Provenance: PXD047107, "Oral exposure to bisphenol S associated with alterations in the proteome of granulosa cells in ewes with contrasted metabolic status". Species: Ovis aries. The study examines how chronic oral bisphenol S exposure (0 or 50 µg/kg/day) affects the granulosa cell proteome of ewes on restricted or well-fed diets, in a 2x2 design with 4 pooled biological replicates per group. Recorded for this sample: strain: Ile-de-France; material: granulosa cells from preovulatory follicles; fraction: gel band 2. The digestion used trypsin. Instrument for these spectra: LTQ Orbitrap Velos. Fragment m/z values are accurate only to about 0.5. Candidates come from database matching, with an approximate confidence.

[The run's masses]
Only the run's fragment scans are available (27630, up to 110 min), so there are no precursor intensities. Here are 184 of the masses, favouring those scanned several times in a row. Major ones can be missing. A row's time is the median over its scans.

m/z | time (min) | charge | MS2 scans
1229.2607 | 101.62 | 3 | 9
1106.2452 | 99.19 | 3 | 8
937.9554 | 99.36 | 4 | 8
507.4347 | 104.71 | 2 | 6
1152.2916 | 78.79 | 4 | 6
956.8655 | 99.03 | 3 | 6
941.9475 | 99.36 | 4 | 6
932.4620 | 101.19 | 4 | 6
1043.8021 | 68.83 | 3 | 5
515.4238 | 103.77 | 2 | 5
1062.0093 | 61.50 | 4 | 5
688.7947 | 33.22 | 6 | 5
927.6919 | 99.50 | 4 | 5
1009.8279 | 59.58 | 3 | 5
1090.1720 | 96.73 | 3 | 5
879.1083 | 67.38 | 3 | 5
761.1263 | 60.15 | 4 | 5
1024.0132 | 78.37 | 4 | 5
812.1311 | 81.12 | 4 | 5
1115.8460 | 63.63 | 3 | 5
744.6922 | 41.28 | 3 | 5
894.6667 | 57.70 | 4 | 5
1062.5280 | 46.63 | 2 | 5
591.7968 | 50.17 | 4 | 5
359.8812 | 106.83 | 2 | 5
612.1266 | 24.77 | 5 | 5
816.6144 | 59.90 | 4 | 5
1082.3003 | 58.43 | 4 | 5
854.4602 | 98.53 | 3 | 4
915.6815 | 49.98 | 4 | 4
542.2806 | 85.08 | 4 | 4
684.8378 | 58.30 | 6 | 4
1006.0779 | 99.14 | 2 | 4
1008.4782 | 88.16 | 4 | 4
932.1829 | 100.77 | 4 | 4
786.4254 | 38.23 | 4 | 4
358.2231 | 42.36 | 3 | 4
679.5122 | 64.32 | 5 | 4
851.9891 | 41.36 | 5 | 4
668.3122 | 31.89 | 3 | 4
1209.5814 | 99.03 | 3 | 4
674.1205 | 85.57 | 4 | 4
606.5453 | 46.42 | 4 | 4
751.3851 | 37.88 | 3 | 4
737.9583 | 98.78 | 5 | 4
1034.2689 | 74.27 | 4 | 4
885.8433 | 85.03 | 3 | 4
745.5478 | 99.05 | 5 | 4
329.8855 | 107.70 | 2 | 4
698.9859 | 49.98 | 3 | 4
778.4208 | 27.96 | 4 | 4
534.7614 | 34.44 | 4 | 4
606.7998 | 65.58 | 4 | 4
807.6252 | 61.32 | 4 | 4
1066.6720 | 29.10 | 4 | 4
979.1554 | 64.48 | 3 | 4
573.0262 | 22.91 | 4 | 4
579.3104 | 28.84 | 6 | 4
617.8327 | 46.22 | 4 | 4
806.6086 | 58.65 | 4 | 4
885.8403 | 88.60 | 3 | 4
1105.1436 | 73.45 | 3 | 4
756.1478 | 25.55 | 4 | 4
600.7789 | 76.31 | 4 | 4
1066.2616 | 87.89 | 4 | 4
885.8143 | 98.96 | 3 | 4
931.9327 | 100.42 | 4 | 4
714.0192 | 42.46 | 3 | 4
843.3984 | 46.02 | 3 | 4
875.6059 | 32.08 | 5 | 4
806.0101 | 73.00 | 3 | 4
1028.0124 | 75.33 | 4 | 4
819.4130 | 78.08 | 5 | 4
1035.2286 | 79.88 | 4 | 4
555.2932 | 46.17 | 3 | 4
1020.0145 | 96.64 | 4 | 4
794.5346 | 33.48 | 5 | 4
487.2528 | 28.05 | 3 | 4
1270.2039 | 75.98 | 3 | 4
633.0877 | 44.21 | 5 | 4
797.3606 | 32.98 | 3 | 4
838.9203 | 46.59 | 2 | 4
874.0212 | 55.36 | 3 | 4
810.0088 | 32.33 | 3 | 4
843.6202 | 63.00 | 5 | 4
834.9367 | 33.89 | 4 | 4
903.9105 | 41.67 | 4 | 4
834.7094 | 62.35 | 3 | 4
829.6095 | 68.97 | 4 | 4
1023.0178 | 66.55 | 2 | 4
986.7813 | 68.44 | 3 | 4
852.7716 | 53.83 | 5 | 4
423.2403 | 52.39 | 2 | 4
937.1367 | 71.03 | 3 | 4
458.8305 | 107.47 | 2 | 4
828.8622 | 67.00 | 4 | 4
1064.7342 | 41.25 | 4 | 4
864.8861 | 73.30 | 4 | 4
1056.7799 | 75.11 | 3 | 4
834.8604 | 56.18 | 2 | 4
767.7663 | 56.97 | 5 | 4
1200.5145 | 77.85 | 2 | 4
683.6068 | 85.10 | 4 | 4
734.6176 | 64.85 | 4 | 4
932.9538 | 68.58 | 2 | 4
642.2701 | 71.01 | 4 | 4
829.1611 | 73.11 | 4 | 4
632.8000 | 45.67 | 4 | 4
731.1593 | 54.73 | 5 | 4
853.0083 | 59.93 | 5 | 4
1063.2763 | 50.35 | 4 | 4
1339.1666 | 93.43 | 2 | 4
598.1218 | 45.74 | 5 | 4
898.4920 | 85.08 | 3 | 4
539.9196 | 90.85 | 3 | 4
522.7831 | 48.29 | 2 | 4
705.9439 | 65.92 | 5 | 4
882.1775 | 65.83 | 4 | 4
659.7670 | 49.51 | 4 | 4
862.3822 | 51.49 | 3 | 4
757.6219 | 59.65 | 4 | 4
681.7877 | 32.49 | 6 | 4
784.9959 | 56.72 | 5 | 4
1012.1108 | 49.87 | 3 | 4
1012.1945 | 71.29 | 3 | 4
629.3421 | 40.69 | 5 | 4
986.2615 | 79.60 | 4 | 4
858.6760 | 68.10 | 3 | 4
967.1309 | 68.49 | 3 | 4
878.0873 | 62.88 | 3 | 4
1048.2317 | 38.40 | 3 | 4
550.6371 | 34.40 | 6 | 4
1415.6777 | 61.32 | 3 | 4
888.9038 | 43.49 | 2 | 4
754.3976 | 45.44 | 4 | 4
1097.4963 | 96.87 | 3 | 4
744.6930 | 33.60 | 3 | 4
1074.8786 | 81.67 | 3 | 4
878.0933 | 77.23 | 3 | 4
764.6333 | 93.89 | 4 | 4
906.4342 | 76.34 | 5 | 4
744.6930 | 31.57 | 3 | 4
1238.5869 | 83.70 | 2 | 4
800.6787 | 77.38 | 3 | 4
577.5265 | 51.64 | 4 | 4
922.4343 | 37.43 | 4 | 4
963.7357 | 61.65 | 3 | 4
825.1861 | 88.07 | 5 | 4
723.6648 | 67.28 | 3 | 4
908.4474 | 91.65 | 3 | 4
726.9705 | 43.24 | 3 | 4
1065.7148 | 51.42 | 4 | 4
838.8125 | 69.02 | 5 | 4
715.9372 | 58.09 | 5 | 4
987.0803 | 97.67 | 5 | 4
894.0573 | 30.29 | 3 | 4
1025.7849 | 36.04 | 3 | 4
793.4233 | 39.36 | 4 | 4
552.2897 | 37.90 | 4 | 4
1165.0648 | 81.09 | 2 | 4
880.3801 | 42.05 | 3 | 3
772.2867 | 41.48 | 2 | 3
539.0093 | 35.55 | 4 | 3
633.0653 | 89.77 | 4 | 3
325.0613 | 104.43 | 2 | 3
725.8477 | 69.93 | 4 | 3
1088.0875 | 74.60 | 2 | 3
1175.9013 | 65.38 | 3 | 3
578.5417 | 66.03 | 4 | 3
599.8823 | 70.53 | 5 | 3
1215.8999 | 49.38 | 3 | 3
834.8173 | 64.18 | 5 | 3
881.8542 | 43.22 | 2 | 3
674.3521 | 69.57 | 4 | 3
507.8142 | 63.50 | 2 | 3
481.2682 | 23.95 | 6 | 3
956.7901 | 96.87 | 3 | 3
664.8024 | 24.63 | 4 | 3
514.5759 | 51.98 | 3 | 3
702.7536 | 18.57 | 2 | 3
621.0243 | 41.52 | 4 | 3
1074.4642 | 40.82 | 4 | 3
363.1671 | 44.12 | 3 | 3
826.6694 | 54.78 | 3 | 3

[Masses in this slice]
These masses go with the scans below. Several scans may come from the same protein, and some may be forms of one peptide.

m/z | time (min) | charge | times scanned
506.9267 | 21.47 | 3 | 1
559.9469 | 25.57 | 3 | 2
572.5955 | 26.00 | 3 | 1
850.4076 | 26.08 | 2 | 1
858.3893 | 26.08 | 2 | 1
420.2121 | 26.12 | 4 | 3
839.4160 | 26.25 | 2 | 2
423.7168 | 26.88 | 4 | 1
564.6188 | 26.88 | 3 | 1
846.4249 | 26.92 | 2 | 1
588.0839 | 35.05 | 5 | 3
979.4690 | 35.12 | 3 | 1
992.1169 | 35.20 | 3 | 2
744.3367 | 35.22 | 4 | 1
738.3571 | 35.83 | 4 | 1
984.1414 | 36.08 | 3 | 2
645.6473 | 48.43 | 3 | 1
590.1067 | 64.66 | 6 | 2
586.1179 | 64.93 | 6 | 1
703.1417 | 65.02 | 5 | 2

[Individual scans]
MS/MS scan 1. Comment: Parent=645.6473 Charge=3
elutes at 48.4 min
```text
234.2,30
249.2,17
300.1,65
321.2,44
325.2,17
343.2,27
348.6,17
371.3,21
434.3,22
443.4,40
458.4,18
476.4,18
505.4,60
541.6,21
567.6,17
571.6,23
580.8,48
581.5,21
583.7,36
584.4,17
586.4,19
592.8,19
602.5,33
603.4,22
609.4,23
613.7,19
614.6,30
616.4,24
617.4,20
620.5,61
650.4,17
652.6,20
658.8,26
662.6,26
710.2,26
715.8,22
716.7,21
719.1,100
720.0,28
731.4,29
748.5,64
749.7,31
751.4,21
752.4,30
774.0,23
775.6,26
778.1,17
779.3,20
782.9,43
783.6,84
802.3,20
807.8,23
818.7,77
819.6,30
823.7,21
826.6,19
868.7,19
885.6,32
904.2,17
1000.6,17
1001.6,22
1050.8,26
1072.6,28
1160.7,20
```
Candidates:
1. ADLAKYIC(cam)DHQDALSSK (prob. 0.99)
Fragment matches:
- 234.2: y2
- 300.1: b3
- 321.2: y3
- 371.3: b4
- 434.3: y4
- 443.4: y8²⁺
- 505.4: y5
- 580.8: y10²⁺
- 583.7: y15³⁺
- 620.5: y6
- 662.6: b6
- 715.8: b12²⁺
- 719.1: y12²⁺
- 731.4: y7-NH3
- 748.5: y7
- 749.7: y7 isotope
- 751.4: b13²⁺
- 775.6: b7
- 782.9: y13²⁺
- 818.7: y14²⁺
- 885.6: y8
- 1000.6: y9
- 1050.8: b9
- 1160.7: y10

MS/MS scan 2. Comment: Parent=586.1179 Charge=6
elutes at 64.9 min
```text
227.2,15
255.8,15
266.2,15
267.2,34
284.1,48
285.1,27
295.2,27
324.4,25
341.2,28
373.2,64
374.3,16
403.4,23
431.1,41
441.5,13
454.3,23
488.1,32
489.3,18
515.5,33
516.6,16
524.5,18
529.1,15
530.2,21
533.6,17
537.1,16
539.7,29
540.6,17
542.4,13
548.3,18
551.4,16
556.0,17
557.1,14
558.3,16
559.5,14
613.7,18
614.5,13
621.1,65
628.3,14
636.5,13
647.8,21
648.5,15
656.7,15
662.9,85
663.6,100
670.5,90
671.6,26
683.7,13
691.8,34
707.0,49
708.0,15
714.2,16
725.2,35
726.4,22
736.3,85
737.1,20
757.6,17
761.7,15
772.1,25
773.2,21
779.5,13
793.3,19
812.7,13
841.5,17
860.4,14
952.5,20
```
Candidates: no confident match

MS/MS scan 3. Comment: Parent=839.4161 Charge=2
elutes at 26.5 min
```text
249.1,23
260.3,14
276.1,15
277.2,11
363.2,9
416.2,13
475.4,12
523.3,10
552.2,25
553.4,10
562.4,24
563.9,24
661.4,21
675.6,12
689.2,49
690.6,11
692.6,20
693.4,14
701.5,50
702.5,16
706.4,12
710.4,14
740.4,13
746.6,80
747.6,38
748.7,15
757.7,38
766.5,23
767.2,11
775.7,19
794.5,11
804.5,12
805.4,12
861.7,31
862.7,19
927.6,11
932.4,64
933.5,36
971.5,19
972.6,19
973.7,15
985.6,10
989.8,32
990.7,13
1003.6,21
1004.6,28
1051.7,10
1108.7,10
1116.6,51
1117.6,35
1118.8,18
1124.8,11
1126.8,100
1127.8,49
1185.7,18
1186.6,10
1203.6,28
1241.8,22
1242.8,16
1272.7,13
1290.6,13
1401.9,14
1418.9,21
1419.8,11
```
Candidates:
1. YIC(cam)DHQDALSSKLK (prob. 0.99)
Fragment matches:
- 249.1: a2
- 260.3: y2
- 475.4: y4
- 552.2: b4
- 562.4: y5
- 563.9: y10²⁺
- 661.4: a5
- 675.6: y6
- 689.2: b5
- 701.5: y12²⁺
- 746.6: y7
- 747.6: y7 isotope
- 861.7: y8
- 862.7: y8 isotope
- 932.4: b7
- 933.5: b7 isotope
- 985.6: b8-H2O
- 989.8: y9
- 990.7: y9 isotope
- 1003.6: b8
- 1108.7: y10-H2O
- 1116.6: b9
- 1117.6: b9 isotope
- 1126.8: y10
- 1127.8: y10 isotope
- 1185.7: b10-H2O
- 1186.6: b10-H2O isotope
- 1203.6: b10
- 1241.8: y11
- 1242.8: y11 isotope
- 1272.7: b11-H2O
- 1290.6: b11
- 1401.9: y12
- 1418.9: b12
- 1419.8: b12 isotope

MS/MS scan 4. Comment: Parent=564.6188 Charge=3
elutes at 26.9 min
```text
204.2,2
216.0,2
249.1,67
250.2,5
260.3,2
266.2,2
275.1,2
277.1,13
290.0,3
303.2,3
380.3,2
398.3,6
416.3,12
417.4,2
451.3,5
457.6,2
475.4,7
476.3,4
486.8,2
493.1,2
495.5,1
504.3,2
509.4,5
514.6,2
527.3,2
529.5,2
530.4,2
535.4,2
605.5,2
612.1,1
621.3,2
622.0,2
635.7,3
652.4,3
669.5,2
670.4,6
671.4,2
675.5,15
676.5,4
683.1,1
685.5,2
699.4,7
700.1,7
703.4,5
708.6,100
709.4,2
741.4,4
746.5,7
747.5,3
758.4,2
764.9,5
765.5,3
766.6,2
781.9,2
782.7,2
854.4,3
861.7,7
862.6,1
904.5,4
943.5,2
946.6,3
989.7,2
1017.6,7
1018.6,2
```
Compared with scan 3, the neutral mass is about 14.02 Da heavier. The peaks in common include that scan's y4, y6, y7, y8 and y9. Moved by the same mass, divided by the ion's charge: that scan's b5 to 703.4, b7 to 946.6, b8 to 1017.6, y12²⁺ to 708.6.
Candidates:
1. YIC(pam)DHQDALSSKLK (prob. 0.90)
Fragment matches:
- 249.1: a2
- 277.1: b2
- 416.3: b6²⁺
- 451.3: b3
- 475.4: y4
- 509.4: b8²⁺
- 675.5: y6
- 676.5: y6 isotope
- 703.4: b5
- 708.6: y12²⁺
- 746.5: y7
- 747.5: y7 isotope
- 861.7: y8
- 862.6: y8 isotope
- 946.6: b7
- 989.7: y9
- 1017.6: b8
- 1018.6: b8 isotope

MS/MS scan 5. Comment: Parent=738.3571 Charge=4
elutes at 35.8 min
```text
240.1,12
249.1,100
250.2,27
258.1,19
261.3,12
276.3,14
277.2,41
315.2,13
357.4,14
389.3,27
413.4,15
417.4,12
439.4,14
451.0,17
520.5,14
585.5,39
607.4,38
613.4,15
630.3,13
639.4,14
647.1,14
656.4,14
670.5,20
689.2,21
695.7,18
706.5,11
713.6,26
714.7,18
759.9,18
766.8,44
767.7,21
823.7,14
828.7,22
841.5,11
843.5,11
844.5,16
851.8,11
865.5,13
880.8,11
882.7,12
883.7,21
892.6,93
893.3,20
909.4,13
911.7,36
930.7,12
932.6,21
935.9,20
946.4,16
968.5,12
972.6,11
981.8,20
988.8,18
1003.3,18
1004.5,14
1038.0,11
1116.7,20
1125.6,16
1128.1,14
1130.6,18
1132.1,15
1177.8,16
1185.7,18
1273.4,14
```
Candidates: none found

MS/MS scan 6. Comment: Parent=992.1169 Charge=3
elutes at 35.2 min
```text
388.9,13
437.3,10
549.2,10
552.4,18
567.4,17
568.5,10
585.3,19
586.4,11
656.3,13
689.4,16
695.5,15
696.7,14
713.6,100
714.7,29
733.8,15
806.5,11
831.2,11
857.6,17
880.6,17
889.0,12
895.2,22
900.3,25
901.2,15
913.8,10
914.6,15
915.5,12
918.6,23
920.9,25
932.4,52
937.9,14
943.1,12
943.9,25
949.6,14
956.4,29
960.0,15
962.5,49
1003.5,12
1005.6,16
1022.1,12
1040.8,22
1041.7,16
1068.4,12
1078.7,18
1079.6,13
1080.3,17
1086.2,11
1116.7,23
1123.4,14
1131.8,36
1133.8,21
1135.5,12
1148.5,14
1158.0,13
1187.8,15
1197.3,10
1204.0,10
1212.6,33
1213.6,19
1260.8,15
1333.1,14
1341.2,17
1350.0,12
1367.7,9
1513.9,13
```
Against scan 3, the neutral mass is about 1296.51 Da heavier. The peaks in common include scan 3's b4, b5, b7, b8 and b9.
Candidates:
1. YIC(cam)DHQDALSSKLKEC(cam)C(cam)DKPVLEK and a calcium ion in place of two protons (+37.947 Da), position not fixed by the fragments (prob. 0.90)
Fragment matches:
- 437.3: b3
- 552.4: b4
- 567.4: y5-H2O
- 585.3: y5
- 689.4: b5
- 695.5: y6-H2O
- 713.6: y6
- 714.7: y6 isotope
- 932.4: b7
- 1003.5: b8
- 1022.1: y17²⁺
- 1116.7: b9
- 1131.8: b18²⁺
- 1148.5: y9
- 1350.0: y22²⁺ or b22²⁺

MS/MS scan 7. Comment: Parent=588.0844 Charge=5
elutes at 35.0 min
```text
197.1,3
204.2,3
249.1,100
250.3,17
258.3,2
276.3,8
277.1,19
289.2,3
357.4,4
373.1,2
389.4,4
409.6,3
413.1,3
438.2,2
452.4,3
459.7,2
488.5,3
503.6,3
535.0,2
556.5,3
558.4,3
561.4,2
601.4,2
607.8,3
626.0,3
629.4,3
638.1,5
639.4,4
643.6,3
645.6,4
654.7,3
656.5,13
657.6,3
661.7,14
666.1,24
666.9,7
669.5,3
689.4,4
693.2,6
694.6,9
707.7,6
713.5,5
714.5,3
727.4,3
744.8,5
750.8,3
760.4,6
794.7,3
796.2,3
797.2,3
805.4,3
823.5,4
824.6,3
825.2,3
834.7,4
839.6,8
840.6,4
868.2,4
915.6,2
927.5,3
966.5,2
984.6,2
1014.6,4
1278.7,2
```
Candidates:
1. YIC(cam)DHQDALSSKLKEC(cam)C(cam)DKPVLEK (prob. 0.99)
Fragment matches:
- 249.1: a2
- 258.3: y2-H2O
- 276.3: y2
- 277.1: b2
- 389.4: y3
- 488.5: y4
- 689.4: b5
- 694.6: y11-H2O²⁺
- 713.5: y6

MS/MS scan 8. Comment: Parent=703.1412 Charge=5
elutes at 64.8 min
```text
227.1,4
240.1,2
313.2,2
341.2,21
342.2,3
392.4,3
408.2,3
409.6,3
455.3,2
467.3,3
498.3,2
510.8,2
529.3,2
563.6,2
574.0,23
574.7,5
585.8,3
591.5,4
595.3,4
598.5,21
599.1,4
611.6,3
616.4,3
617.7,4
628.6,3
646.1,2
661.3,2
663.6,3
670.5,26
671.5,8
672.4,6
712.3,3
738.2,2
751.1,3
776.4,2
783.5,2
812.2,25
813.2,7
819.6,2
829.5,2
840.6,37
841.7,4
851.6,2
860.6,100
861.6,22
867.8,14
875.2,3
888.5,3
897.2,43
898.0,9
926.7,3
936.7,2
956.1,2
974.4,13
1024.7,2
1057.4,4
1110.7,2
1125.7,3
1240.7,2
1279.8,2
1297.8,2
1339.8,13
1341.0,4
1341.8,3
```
Candidates:
1. SHC(cam)IAE(me)VDKDAVPENLPPLTADFAEDKEVC(cam)K (prob. 0.25)
2. SHC(cam)IAEVD(me)KDAVPENLPPLTADFAEDKEVC(cam)K (prob. 0.05)
Fragment matches, assuming the first:
- 498.3: b4
- 574.0: y15³⁺
- 598.5: b16³⁺
- 670.5: b12²⁺
- 712.3: b6
- 812.2: y14²⁺
- 840.6: b15²⁺
- 860.6: y15²⁺
- 897.2: b16²⁺
- 974.4: y17²⁺
- 1125.7: y9
- 1339.8: b12
- 1341.0: b12 isotope

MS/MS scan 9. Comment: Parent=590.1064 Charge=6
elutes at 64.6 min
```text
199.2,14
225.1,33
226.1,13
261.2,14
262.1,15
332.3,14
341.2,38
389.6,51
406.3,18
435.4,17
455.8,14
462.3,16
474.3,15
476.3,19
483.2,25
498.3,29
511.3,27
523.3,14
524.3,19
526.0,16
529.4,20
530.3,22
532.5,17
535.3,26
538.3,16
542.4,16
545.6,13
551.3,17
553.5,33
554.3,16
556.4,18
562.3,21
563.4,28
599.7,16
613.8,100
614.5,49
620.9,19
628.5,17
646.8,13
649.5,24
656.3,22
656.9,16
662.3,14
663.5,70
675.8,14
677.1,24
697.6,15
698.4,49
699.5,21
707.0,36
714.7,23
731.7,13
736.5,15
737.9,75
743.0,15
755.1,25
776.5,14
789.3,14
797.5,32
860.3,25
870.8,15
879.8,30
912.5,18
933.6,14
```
Candidates:
1. SHC(cam)IAEVDKDAVPENLPPLTADFAEDKEVC(cam)K with a calcium ion in place of two protons (+37.947 Da) (unlocalised) (prob. 0.90)
Fragment matches:
- 225.1: b2
- 406.3: y3
- 498.3: b4
- 535.3: y4
- 551.3: b5-H2O
- 613.8: b11²⁺
- 663.5: y5
- 698.4: b6
- 699.5: b6 isotope
- 707.0: y12²⁺
- 737.9: y19³⁺
- 797.5: b7
- 912.5: b8

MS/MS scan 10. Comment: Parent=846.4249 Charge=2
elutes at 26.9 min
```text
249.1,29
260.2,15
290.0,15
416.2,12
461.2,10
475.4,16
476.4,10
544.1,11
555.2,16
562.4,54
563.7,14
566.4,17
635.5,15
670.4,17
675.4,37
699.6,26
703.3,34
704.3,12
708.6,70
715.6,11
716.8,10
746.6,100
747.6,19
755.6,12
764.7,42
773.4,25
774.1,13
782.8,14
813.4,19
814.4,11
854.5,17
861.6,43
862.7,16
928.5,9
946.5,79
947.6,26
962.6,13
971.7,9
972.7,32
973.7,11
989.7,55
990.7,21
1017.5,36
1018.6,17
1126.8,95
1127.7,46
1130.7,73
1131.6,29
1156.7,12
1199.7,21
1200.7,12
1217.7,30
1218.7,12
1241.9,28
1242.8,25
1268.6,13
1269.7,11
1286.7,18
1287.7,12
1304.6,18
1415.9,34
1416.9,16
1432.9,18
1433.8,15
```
The same neutral mass as scan 4, at another charge and at about the same time. Recurring here: scan 4's b5, b7, b8, y4, y7, y8, y9 and y12²⁺.
Candidates:
1. YIC(pam)DHQDALSSKLK (prob. 0.75)
Fragment matches:
- 260.2: y2
- 475.4: y4
- 562.4: y5
- 566.4: b4
- 675.4: y6 or a5
- 703.3: b5
- 704.3: b5 isotope
- 708.6: y12²⁺
- 746.6: y7
- 747.6: y7 isotope
- 813.4: b6-H2O
- 861.6: y8
- 862.7: y8 isotope
- 928.5: b7-H2O
- 946.5: b7
- 947.6: b7 isotope
- 971.7: y9-H2O
- 989.7: y9
- 990.7: y9 isotope
- 1017.5: b8
- 1018.6: b8 isotope
- 1126.8: y10
- 1127.7: y10 isotope
- 1130.7: b9
- 1131.6: b9 isotope
- 1199.7: b10-H2O
- 1200.7: b10-H2O isotope
- 1217.7: b10
- 1218.7: b10 isotope
- 1241.9: y11
- 1242.8: y11 isotope
- 1286.7: b11-H2O
- 1287.7: b11-H2O isotope
- 1304.6: b11
- 1415.9: y12
- 1416.9: y12 isotope
- 1432.9: b12
- 1433.8: b12 isotope

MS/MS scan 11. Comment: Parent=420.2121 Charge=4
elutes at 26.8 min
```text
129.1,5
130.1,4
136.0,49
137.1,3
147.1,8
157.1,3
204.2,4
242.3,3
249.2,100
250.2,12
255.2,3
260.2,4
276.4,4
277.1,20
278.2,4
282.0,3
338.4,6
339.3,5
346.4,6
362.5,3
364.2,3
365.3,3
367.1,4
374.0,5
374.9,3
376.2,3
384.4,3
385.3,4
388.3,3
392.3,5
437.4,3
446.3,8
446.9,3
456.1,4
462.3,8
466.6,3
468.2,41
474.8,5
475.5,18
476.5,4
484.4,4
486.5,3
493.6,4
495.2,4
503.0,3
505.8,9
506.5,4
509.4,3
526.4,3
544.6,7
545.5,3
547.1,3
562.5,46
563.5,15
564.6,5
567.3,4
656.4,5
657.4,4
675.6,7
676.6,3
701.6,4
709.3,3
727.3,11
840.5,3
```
Same neutral mass as scan 3, in a different charge state and at about the same time. Recurring here: scan 3's y2, y4, y5 and y6.
Candidates:
1. YIC(cam)DHQDALSSKLK (prob. 0.99)
Fragment matches:
- 136.0: imm. Y
- 249.2: a2
- 260.2: y2
- 277.1: b2
- 388.3: y3
- 437.4: b3
- 468.2: y12³⁺
- 475.5: y4
- 476.5: y4 isotope
- 562.5: y5
- 563.5: y5 isotope
- 675.6: y6
- 676.6: y6 isotope

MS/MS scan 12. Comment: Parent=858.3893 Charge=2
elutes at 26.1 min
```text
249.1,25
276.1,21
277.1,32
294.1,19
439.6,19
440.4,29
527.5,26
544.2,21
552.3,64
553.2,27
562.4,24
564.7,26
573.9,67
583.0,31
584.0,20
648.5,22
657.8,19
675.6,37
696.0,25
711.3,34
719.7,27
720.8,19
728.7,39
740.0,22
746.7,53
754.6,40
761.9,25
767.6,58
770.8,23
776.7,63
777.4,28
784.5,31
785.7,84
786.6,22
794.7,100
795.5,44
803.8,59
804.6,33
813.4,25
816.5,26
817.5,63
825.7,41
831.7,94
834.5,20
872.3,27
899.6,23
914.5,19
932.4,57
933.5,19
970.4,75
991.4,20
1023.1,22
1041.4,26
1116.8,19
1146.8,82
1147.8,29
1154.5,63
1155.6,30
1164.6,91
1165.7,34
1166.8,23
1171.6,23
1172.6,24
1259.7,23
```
Compared with scan 11, the neutral mass is about 37.94 Da heavier. Shared peaks include that scan's b2, y5 and y6.
Candidates:
1. YIC(cam)DHQDALSSKLK plus a calcium ion in place of two protons (+37.947 Da), site not determined (prob. 0.90)
Fragment matches:
- 249.1: a2
- 277.1: b2
- 552.3: b4
- 553.2: b4 isotope
- 562.4: y5
- 583.0: y10²⁺
- 675.6: y6
- 746.7: y7
- 817.5: b6
- 899.6: y8
- 970.4: b7
- 1041.4: b8
- 1154.5: b9
- 1155.6: b9 isotope
- 1164.6: y10
- 1165.7: y10 isotope

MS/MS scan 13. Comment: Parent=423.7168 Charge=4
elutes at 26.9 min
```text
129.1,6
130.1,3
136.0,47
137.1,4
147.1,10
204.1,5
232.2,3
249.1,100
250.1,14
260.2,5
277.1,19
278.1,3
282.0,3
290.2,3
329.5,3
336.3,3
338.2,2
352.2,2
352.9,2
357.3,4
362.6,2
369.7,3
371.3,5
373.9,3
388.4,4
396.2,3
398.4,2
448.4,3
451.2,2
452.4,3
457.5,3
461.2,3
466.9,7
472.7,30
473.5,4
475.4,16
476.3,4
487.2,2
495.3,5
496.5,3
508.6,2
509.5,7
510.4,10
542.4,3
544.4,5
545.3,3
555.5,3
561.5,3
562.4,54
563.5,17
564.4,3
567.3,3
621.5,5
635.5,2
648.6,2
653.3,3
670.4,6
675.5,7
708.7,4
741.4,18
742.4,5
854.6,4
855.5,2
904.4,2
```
The same neutral mass as scan 4, in a different charge state and at about the same time. Recurring here: that scan's b2, b3, y4 and y6.
Candidates:
1. YIC(pam)DHQDALSSKLK (prob. 0.90)
Fragment matches:
- 129.1: y1-H2O
- 136.0: imm. Y
- 147.1: y1
- 249.1: a2
- 277.1: b2
- 371.3: y3-NH3
- 373.9: y7²⁺
- 388.4: y3
- 451.2: b3
- 472.7: y12³⁺
- 475.4: y4
- 476.3: y4 isotope
- 495.3: y9²⁺
- 544.4: y5-H2O
- 562.4: y5
- 563.5: y5 isotope
- 621.5: y11²⁺
- 675.5: y6

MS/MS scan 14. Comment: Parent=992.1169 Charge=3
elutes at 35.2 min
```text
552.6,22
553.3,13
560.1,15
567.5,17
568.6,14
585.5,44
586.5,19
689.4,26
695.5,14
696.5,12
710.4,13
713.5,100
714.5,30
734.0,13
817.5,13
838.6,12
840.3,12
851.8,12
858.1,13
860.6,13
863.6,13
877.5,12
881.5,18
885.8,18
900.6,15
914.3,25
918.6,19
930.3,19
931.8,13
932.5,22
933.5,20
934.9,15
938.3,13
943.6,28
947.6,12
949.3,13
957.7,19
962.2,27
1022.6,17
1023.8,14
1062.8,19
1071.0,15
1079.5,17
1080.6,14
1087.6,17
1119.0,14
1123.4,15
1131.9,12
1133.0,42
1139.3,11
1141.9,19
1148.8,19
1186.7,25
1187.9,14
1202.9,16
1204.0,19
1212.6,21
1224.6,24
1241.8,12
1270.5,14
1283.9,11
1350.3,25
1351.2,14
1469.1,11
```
Candidates:
1. YIC(cam)DHQDALSSKLKEC(cam)C(cam)DKPVLEK and a calcium ion in place of two protons (+37.947 Da), position not fixed by the fragments (prob. 0.40)
Fragment matches:
- 567.5: y5-H2O
- 585.5: y5
- 586.5: y5 isotope
- 689.4: b5
- 713.5: y6
- 714.5: y6 isotope
- 817.5: b6
- 914.3: b15²⁺
- 930.3: y15²⁺
- 932.5: b7
- 1131.9: b18²⁺
- 1148.8: y9
- 1186.7: b10-NH3 or b19-H2O²⁺

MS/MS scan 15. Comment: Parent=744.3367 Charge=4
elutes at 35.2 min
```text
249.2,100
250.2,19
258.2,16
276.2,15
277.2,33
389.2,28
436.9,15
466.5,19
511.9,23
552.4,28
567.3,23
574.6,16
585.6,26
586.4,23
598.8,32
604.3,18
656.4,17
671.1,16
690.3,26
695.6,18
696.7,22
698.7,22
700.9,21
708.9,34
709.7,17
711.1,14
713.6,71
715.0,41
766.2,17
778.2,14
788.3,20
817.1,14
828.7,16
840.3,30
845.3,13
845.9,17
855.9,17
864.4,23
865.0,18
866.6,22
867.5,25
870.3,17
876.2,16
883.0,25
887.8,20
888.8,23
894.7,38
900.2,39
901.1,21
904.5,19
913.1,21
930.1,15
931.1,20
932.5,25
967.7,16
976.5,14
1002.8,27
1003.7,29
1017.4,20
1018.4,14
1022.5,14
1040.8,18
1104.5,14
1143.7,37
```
Same neutral mass as scan 6, in a different charge state and at about the same time. A modification may sit on another residue here, which would move the fragments between the two sites. Shared peaks include scan 6's b4, b7, b8, y5, y6 and y17²⁺.
Candidates:
1. YIC(cam)DHQDALSSKLKEC(cam)C(cam)DKPVLEK, carrying a calcium ion in place of two protons (+37.947 Da) at an undetermined site (prob. 0.90)
Fragment matches:
- 249.2: a2
- 258.2: y2-H2O
- 276.2: y2
- 277.2: b2
- 552.4: b4
- 585.6: y5
- 695.6: y6-H2O
- 700.9: b12-H2O²⁺
- 713.6: y6
- 866.6: y7
- 900.2: y22³⁺
- 930.1: y15²⁺
- 932.5: b7
- 1003.7: b8
- 1022.5: y17²⁺
- 1143.7: y19²⁺

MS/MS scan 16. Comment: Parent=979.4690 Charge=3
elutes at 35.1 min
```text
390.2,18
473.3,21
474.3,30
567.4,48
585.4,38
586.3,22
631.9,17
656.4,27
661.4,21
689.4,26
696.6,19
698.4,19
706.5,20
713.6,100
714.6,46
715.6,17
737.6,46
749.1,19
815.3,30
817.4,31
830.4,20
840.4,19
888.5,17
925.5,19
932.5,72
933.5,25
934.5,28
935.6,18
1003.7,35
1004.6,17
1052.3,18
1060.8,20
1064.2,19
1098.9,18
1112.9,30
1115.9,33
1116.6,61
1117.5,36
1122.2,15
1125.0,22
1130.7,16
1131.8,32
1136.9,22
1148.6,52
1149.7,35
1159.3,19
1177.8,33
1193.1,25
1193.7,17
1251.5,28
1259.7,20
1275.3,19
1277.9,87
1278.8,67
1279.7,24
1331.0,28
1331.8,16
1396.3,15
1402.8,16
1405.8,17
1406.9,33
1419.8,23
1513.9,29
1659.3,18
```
Relative to scan 15, the neutral mass is about 37.93 Da lighter. The peaks in common include scan 15's b7, y5 and y6. Shifted by that mass, divided by the ion's charge: that scan's y19²⁺ to 1125.0.
Candidates:
1. YIC(cam)DHQDALSSKLKEC(cam)C(cam)DKPVLEK (prob. 0.99)
Fragment matches:
- 585.4: y5
- 661.4: a5
- 689.4: b5
- 696.6: y6-NH3
- 713.6: y6
- 714.6: y6 isotope
- 817.4: b6
- 830.4: b14²⁺
- 932.5: b7
- 933.5: b7 isotope
- 1060.8: y18²⁺
- 1112.9: b18²⁺
- 1116.6: b9
- 1117.5: b9 isotope
- 1125.0: y19²⁺
- 1148.6: y9
- 1149.7: y9 isotope
- 1193.1: y20²⁺
- 1259.7: y10-H2O
- 1277.9: y10
- 1278.8: y10 isotope
- 1331.0: y22²⁺ or b22²⁺
- 1405.8: y11

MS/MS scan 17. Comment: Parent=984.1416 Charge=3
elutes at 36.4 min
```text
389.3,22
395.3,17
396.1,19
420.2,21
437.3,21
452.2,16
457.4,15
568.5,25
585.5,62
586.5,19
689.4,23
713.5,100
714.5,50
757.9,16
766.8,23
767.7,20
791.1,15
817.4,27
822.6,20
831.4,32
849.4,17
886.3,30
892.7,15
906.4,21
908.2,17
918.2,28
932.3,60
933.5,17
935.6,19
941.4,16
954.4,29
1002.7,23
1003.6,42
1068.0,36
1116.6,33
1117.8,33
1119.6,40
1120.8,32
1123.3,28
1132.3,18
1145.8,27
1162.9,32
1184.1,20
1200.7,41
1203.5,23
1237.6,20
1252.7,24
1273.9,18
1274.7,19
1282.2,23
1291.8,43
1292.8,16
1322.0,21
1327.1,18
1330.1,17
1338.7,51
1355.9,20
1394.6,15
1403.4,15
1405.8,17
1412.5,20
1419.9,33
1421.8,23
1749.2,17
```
Candidates: no peptide assigned

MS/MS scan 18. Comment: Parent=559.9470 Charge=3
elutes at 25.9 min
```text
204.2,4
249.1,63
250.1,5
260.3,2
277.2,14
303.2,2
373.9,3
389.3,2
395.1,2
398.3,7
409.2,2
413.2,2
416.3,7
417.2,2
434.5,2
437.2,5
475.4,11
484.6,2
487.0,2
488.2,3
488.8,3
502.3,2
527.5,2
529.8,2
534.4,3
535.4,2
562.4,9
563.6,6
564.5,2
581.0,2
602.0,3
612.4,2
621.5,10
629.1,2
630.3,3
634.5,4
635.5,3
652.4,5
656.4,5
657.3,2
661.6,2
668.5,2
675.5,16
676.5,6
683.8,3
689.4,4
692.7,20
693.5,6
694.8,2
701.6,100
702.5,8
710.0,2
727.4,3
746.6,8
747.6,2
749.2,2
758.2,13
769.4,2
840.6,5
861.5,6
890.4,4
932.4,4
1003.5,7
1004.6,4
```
Same neutral mass as scan 11, at another charge. The peaks in common include scan 11's b2, b3, y4, y5 and y6.
Candidates:
1. YIC(cam)DHQDALSSKLK (prob. 0.99)
Fragment matches:
- 249.1: a2
- 277.2: b2
- 373.9: y7²⁺
- 437.2: b3
- 475.4: y4
- 562.4: y5
- 621.5: y11²⁺
- 675.5: y6
- 676.5: y6 isotope
- 689.4: b5
- 692.7: y12-H2O²⁺
- 701.6: y12²⁺
- 710.0: b12²⁺
- 746.6: y7
- 747.6: y7 isotope
- 758.2: y13²⁺
- 861.5: y8
- 932.4: b7
- 1003.5: b8
- 1004.6: b8 isotope

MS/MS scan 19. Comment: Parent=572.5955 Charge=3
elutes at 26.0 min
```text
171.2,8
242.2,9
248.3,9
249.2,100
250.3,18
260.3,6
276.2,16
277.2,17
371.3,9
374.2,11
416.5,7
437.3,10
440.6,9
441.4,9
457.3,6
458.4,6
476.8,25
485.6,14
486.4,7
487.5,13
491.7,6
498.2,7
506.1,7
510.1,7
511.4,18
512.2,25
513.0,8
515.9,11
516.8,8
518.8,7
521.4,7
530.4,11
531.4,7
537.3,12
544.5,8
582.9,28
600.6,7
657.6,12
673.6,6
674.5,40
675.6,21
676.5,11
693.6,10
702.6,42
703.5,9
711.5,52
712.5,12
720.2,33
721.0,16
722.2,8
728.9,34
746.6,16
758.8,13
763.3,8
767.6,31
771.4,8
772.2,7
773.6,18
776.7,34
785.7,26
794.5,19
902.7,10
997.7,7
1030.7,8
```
Same neutral mass as scan 12, at another charge and at about the same time. Shared peaks include that scan's b2, y7 and y10²⁺.
Candidates:
1. YIC(cam)DHQDALSSKLK with a calcium ion in place of two protons (+37.947 Da) (unlocalised) (prob. 0.90)
Fragment matches:
- 242.2: y2-H2O
- 249.2: a2
- 260.3: y2
- 277.2: b2
- 371.3: y3-NH3
- 374.2: y7²⁺
- 437.3: b3
- 457.3: y4-H2O
- 458.4: y4-NH3
- 476.8: b7-H2O²⁺
- 521.4: b8²⁺
- 544.5: y5-H2O
- 582.9: y10²⁺
- 711.5: y12-H2O²⁺
- 720.2: y12²⁺ or b12-H2O²⁺
- 728.9: b12²⁺
- 746.6: y7
- 776.7: y13²⁺ or b13-H2O²⁺
- 785.7: b13²⁺

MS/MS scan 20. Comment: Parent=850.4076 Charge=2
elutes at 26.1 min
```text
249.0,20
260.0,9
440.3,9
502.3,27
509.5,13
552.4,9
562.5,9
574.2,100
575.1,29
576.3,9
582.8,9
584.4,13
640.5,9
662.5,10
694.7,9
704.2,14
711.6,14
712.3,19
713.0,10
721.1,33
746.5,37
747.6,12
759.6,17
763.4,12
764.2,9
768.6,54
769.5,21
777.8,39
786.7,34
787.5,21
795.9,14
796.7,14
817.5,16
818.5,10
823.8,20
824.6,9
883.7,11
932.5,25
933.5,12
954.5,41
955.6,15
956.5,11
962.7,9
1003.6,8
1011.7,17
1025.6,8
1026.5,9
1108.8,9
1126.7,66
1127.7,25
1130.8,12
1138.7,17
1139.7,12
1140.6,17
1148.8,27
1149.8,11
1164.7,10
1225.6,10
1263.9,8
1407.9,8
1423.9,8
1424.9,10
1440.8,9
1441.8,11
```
Against scan 18, the neutral mass is about 21.98 Da heavier. Shared peaks include that scan's y5 and y7. Moved by the same mass, divided by the ion's charge: that scan's b7 to 954.5, b8 to 1025.6, b12²⁺ to 721.1, y8 to 883.7.
Candidates:
1. YIC(cam)DHQDALSSKLK + a sodium ion in place of a proton (+21.982 Da) (site open) (prob. 0.90)
Fragment matches:
- 552.4: b4
- 562.5: y5
- 721.1: b12²⁺
- 746.5: y7
- 747.6: y7 isotope
- 768.6: b13-H2O²⁺ or y13²⁺
- 777.8: b13²⁺
- 817.5: b6
- 818.5: b6 isotope
- 883.7: y8
- 954.5: b7
- 955.6: b7 isotope
- 1011.7: y9
- 1025.6: b8
- 1130.8: y10-H2O
- 1138.7: b9
- 1139.7: b9 isotope
- 1148.8: y10
- 1149.8: y10 isotope
- 1225.6: b10
- 1263.9: y11
- 1423.9: y12
- 1440.8: b12

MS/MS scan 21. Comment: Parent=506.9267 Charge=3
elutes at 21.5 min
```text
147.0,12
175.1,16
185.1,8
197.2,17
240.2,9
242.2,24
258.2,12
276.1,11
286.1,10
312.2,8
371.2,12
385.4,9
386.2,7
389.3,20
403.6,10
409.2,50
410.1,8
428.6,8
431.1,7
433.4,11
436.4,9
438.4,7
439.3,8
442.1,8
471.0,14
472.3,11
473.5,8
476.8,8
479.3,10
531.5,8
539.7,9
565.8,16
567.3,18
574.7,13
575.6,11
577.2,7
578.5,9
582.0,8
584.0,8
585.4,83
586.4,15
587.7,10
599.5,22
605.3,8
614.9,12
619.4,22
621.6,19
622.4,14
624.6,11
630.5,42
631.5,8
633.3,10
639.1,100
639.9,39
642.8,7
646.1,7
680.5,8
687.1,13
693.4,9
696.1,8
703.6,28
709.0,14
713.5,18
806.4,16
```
Compared with scan 7, the neutral mass is about 1417.63 Da lighter. Recurring here: scan 7's y2, y3 and y6.
Candidates:
1. LKEC(cam)C(cam)DKPVLEK (prob. 0.98)
Fragment matches:
- 147.0: y1
- 242.2: b2
- 258.2: y2-H2O
- 276.1: y2
- 371.2: b3 or y3-H2O
- 389.3: y3
- 403.6: b6²⁺
- 565.8: b9²⁺ or y9-H2O²⁺
- 585.4: y5
- 586.4: y5 isotope
- 630.5: y10-H2O²⁺
- 639.1: y10²⁺
- 687.1: b11²⁺
- 703.6: y11²⁺
- 713.5: y6

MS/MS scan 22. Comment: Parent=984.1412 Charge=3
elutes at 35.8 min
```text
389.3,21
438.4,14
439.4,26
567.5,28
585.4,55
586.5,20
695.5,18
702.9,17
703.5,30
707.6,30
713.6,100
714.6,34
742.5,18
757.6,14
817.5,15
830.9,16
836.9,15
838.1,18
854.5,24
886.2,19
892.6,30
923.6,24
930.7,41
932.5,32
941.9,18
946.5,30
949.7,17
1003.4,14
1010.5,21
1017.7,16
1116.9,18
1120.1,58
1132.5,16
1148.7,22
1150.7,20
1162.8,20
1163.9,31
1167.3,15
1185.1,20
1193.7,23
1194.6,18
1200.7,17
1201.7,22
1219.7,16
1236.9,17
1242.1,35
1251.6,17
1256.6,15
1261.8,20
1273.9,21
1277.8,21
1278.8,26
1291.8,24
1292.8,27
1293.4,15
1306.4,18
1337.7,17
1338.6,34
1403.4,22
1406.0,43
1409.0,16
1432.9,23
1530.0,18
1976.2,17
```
Candidates: unassigned

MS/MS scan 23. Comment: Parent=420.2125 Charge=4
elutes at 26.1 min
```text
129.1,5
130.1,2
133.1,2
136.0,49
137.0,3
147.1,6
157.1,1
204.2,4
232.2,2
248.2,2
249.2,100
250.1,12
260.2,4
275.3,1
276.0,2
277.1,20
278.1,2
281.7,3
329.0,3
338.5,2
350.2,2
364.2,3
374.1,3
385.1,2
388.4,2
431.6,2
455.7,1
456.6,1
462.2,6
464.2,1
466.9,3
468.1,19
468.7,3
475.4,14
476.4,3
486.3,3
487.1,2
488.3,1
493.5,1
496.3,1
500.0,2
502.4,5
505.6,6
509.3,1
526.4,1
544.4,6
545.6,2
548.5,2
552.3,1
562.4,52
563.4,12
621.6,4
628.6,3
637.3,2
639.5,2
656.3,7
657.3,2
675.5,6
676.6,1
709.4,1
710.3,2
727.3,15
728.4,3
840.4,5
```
The same precursor as scan 11. Shared peaks include that scan's b2, y2, y4, y5, y6 and y12³⁺.
Candidates:
1. YIC(cam)DHQDALSSKLK (prob. 0.99)
Fragment matches:
- 129.1: y1-H2O
- 136.0: imm. Y
- 147.1: y1
- 249.2: a2
- 260.2: y2
- 277.1: b2
- 281.7: y5²⁺
- 466.9: b7²⁺
- 468.1: y12³⁺
- 475.4: y4
- 476.4: y4 isotope
- 486.3: y9-H2O²⁺
- 502.4: b8²⁺
- 544.4: y5-H2O
- 562.4: y5
- 563.4: y5 isotope
- 675.5: y6
- 676.6: y6 isotope

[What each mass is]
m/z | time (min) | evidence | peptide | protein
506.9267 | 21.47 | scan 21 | LKEC(cam)C(cam)DKPVLEK | ALB
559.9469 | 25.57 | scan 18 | YIC(cam)DHQDALSSKLK | ALB
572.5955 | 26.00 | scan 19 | YIC(cam)DHQDALSSKLK, carrying a calcium ion in place of two protons (+37.947 Da) at an undetermined site | ALB
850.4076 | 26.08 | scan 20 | YIC(cam)DHQDALSSKLK, carrying a sodium ion in place of a proton (+21.982 Da) at an undetermined site | ALB
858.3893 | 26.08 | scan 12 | YIC(cam)DHQDALSSKLK with a calcium ion in place of two protons (+37.947 Da) (unlocalised) | ALB
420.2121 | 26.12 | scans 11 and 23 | YIC(cam)DHQDALSSKLK | ALB
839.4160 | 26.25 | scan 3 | YIC(cam)DHQDALSSKLK | ALB
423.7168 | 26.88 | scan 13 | YIC(pam)DHQDALSSKLK | ALB
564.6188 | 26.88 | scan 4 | YIC(pam)DHQDALSSKLK | ALB
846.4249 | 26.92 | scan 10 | YIC(pam)DHQDALSSKLK (uncertain) | ALB, if the peptide is right
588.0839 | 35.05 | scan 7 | YIC(cam)DHQDALSSKLKEC(cam)C(cam)DKPVLEK | ALB
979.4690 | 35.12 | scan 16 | YIC(cam)DHQDALSSKLKEC(cam)C(cam)DKPVLEK | ALB
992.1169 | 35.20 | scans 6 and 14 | YIC(cam)DHQDALSSKLKEC(cam)C(cam)DKPVLEK plus a calcium ion in place of two protons (+37.947 Da), site not determined | ALB
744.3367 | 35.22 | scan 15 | YIC(cam)DHQDALSSKLKEC(cam)C(cam)DKPVLEK and a calcium ion in place of two protons (+37.947 Da), position not fixed by the fragments | ALB
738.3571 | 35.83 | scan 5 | unknown | -
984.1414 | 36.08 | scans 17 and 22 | unknown | -
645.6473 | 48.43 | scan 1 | ADLAKYIC(cam)DHQDALSSK | ALB
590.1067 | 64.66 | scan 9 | SHC(cam)IAEVDKDAVPENLPPLTADFAEDKEVC(cam)K + a calcium ion in place of two protons (+37.947 Da) (site open) | ALB
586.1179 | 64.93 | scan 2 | unknown | -
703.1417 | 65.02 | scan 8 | SHC(cam)IAE(me)VDKDAVPENLPPLTADFAEDKEVC(cam)K (only a guess) | ALB, if the peptide is right

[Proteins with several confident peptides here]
- Scans 1, 3, 4, 6, 7, 9, 11, 12, 13, 15, 16, 18, 19, 20, 21 and 23: 5 peptides of Albumin (ALB, P14639). These scans cover residues 281-340 of its 607 residues. Scans 8, 10 and 14 may belong here too.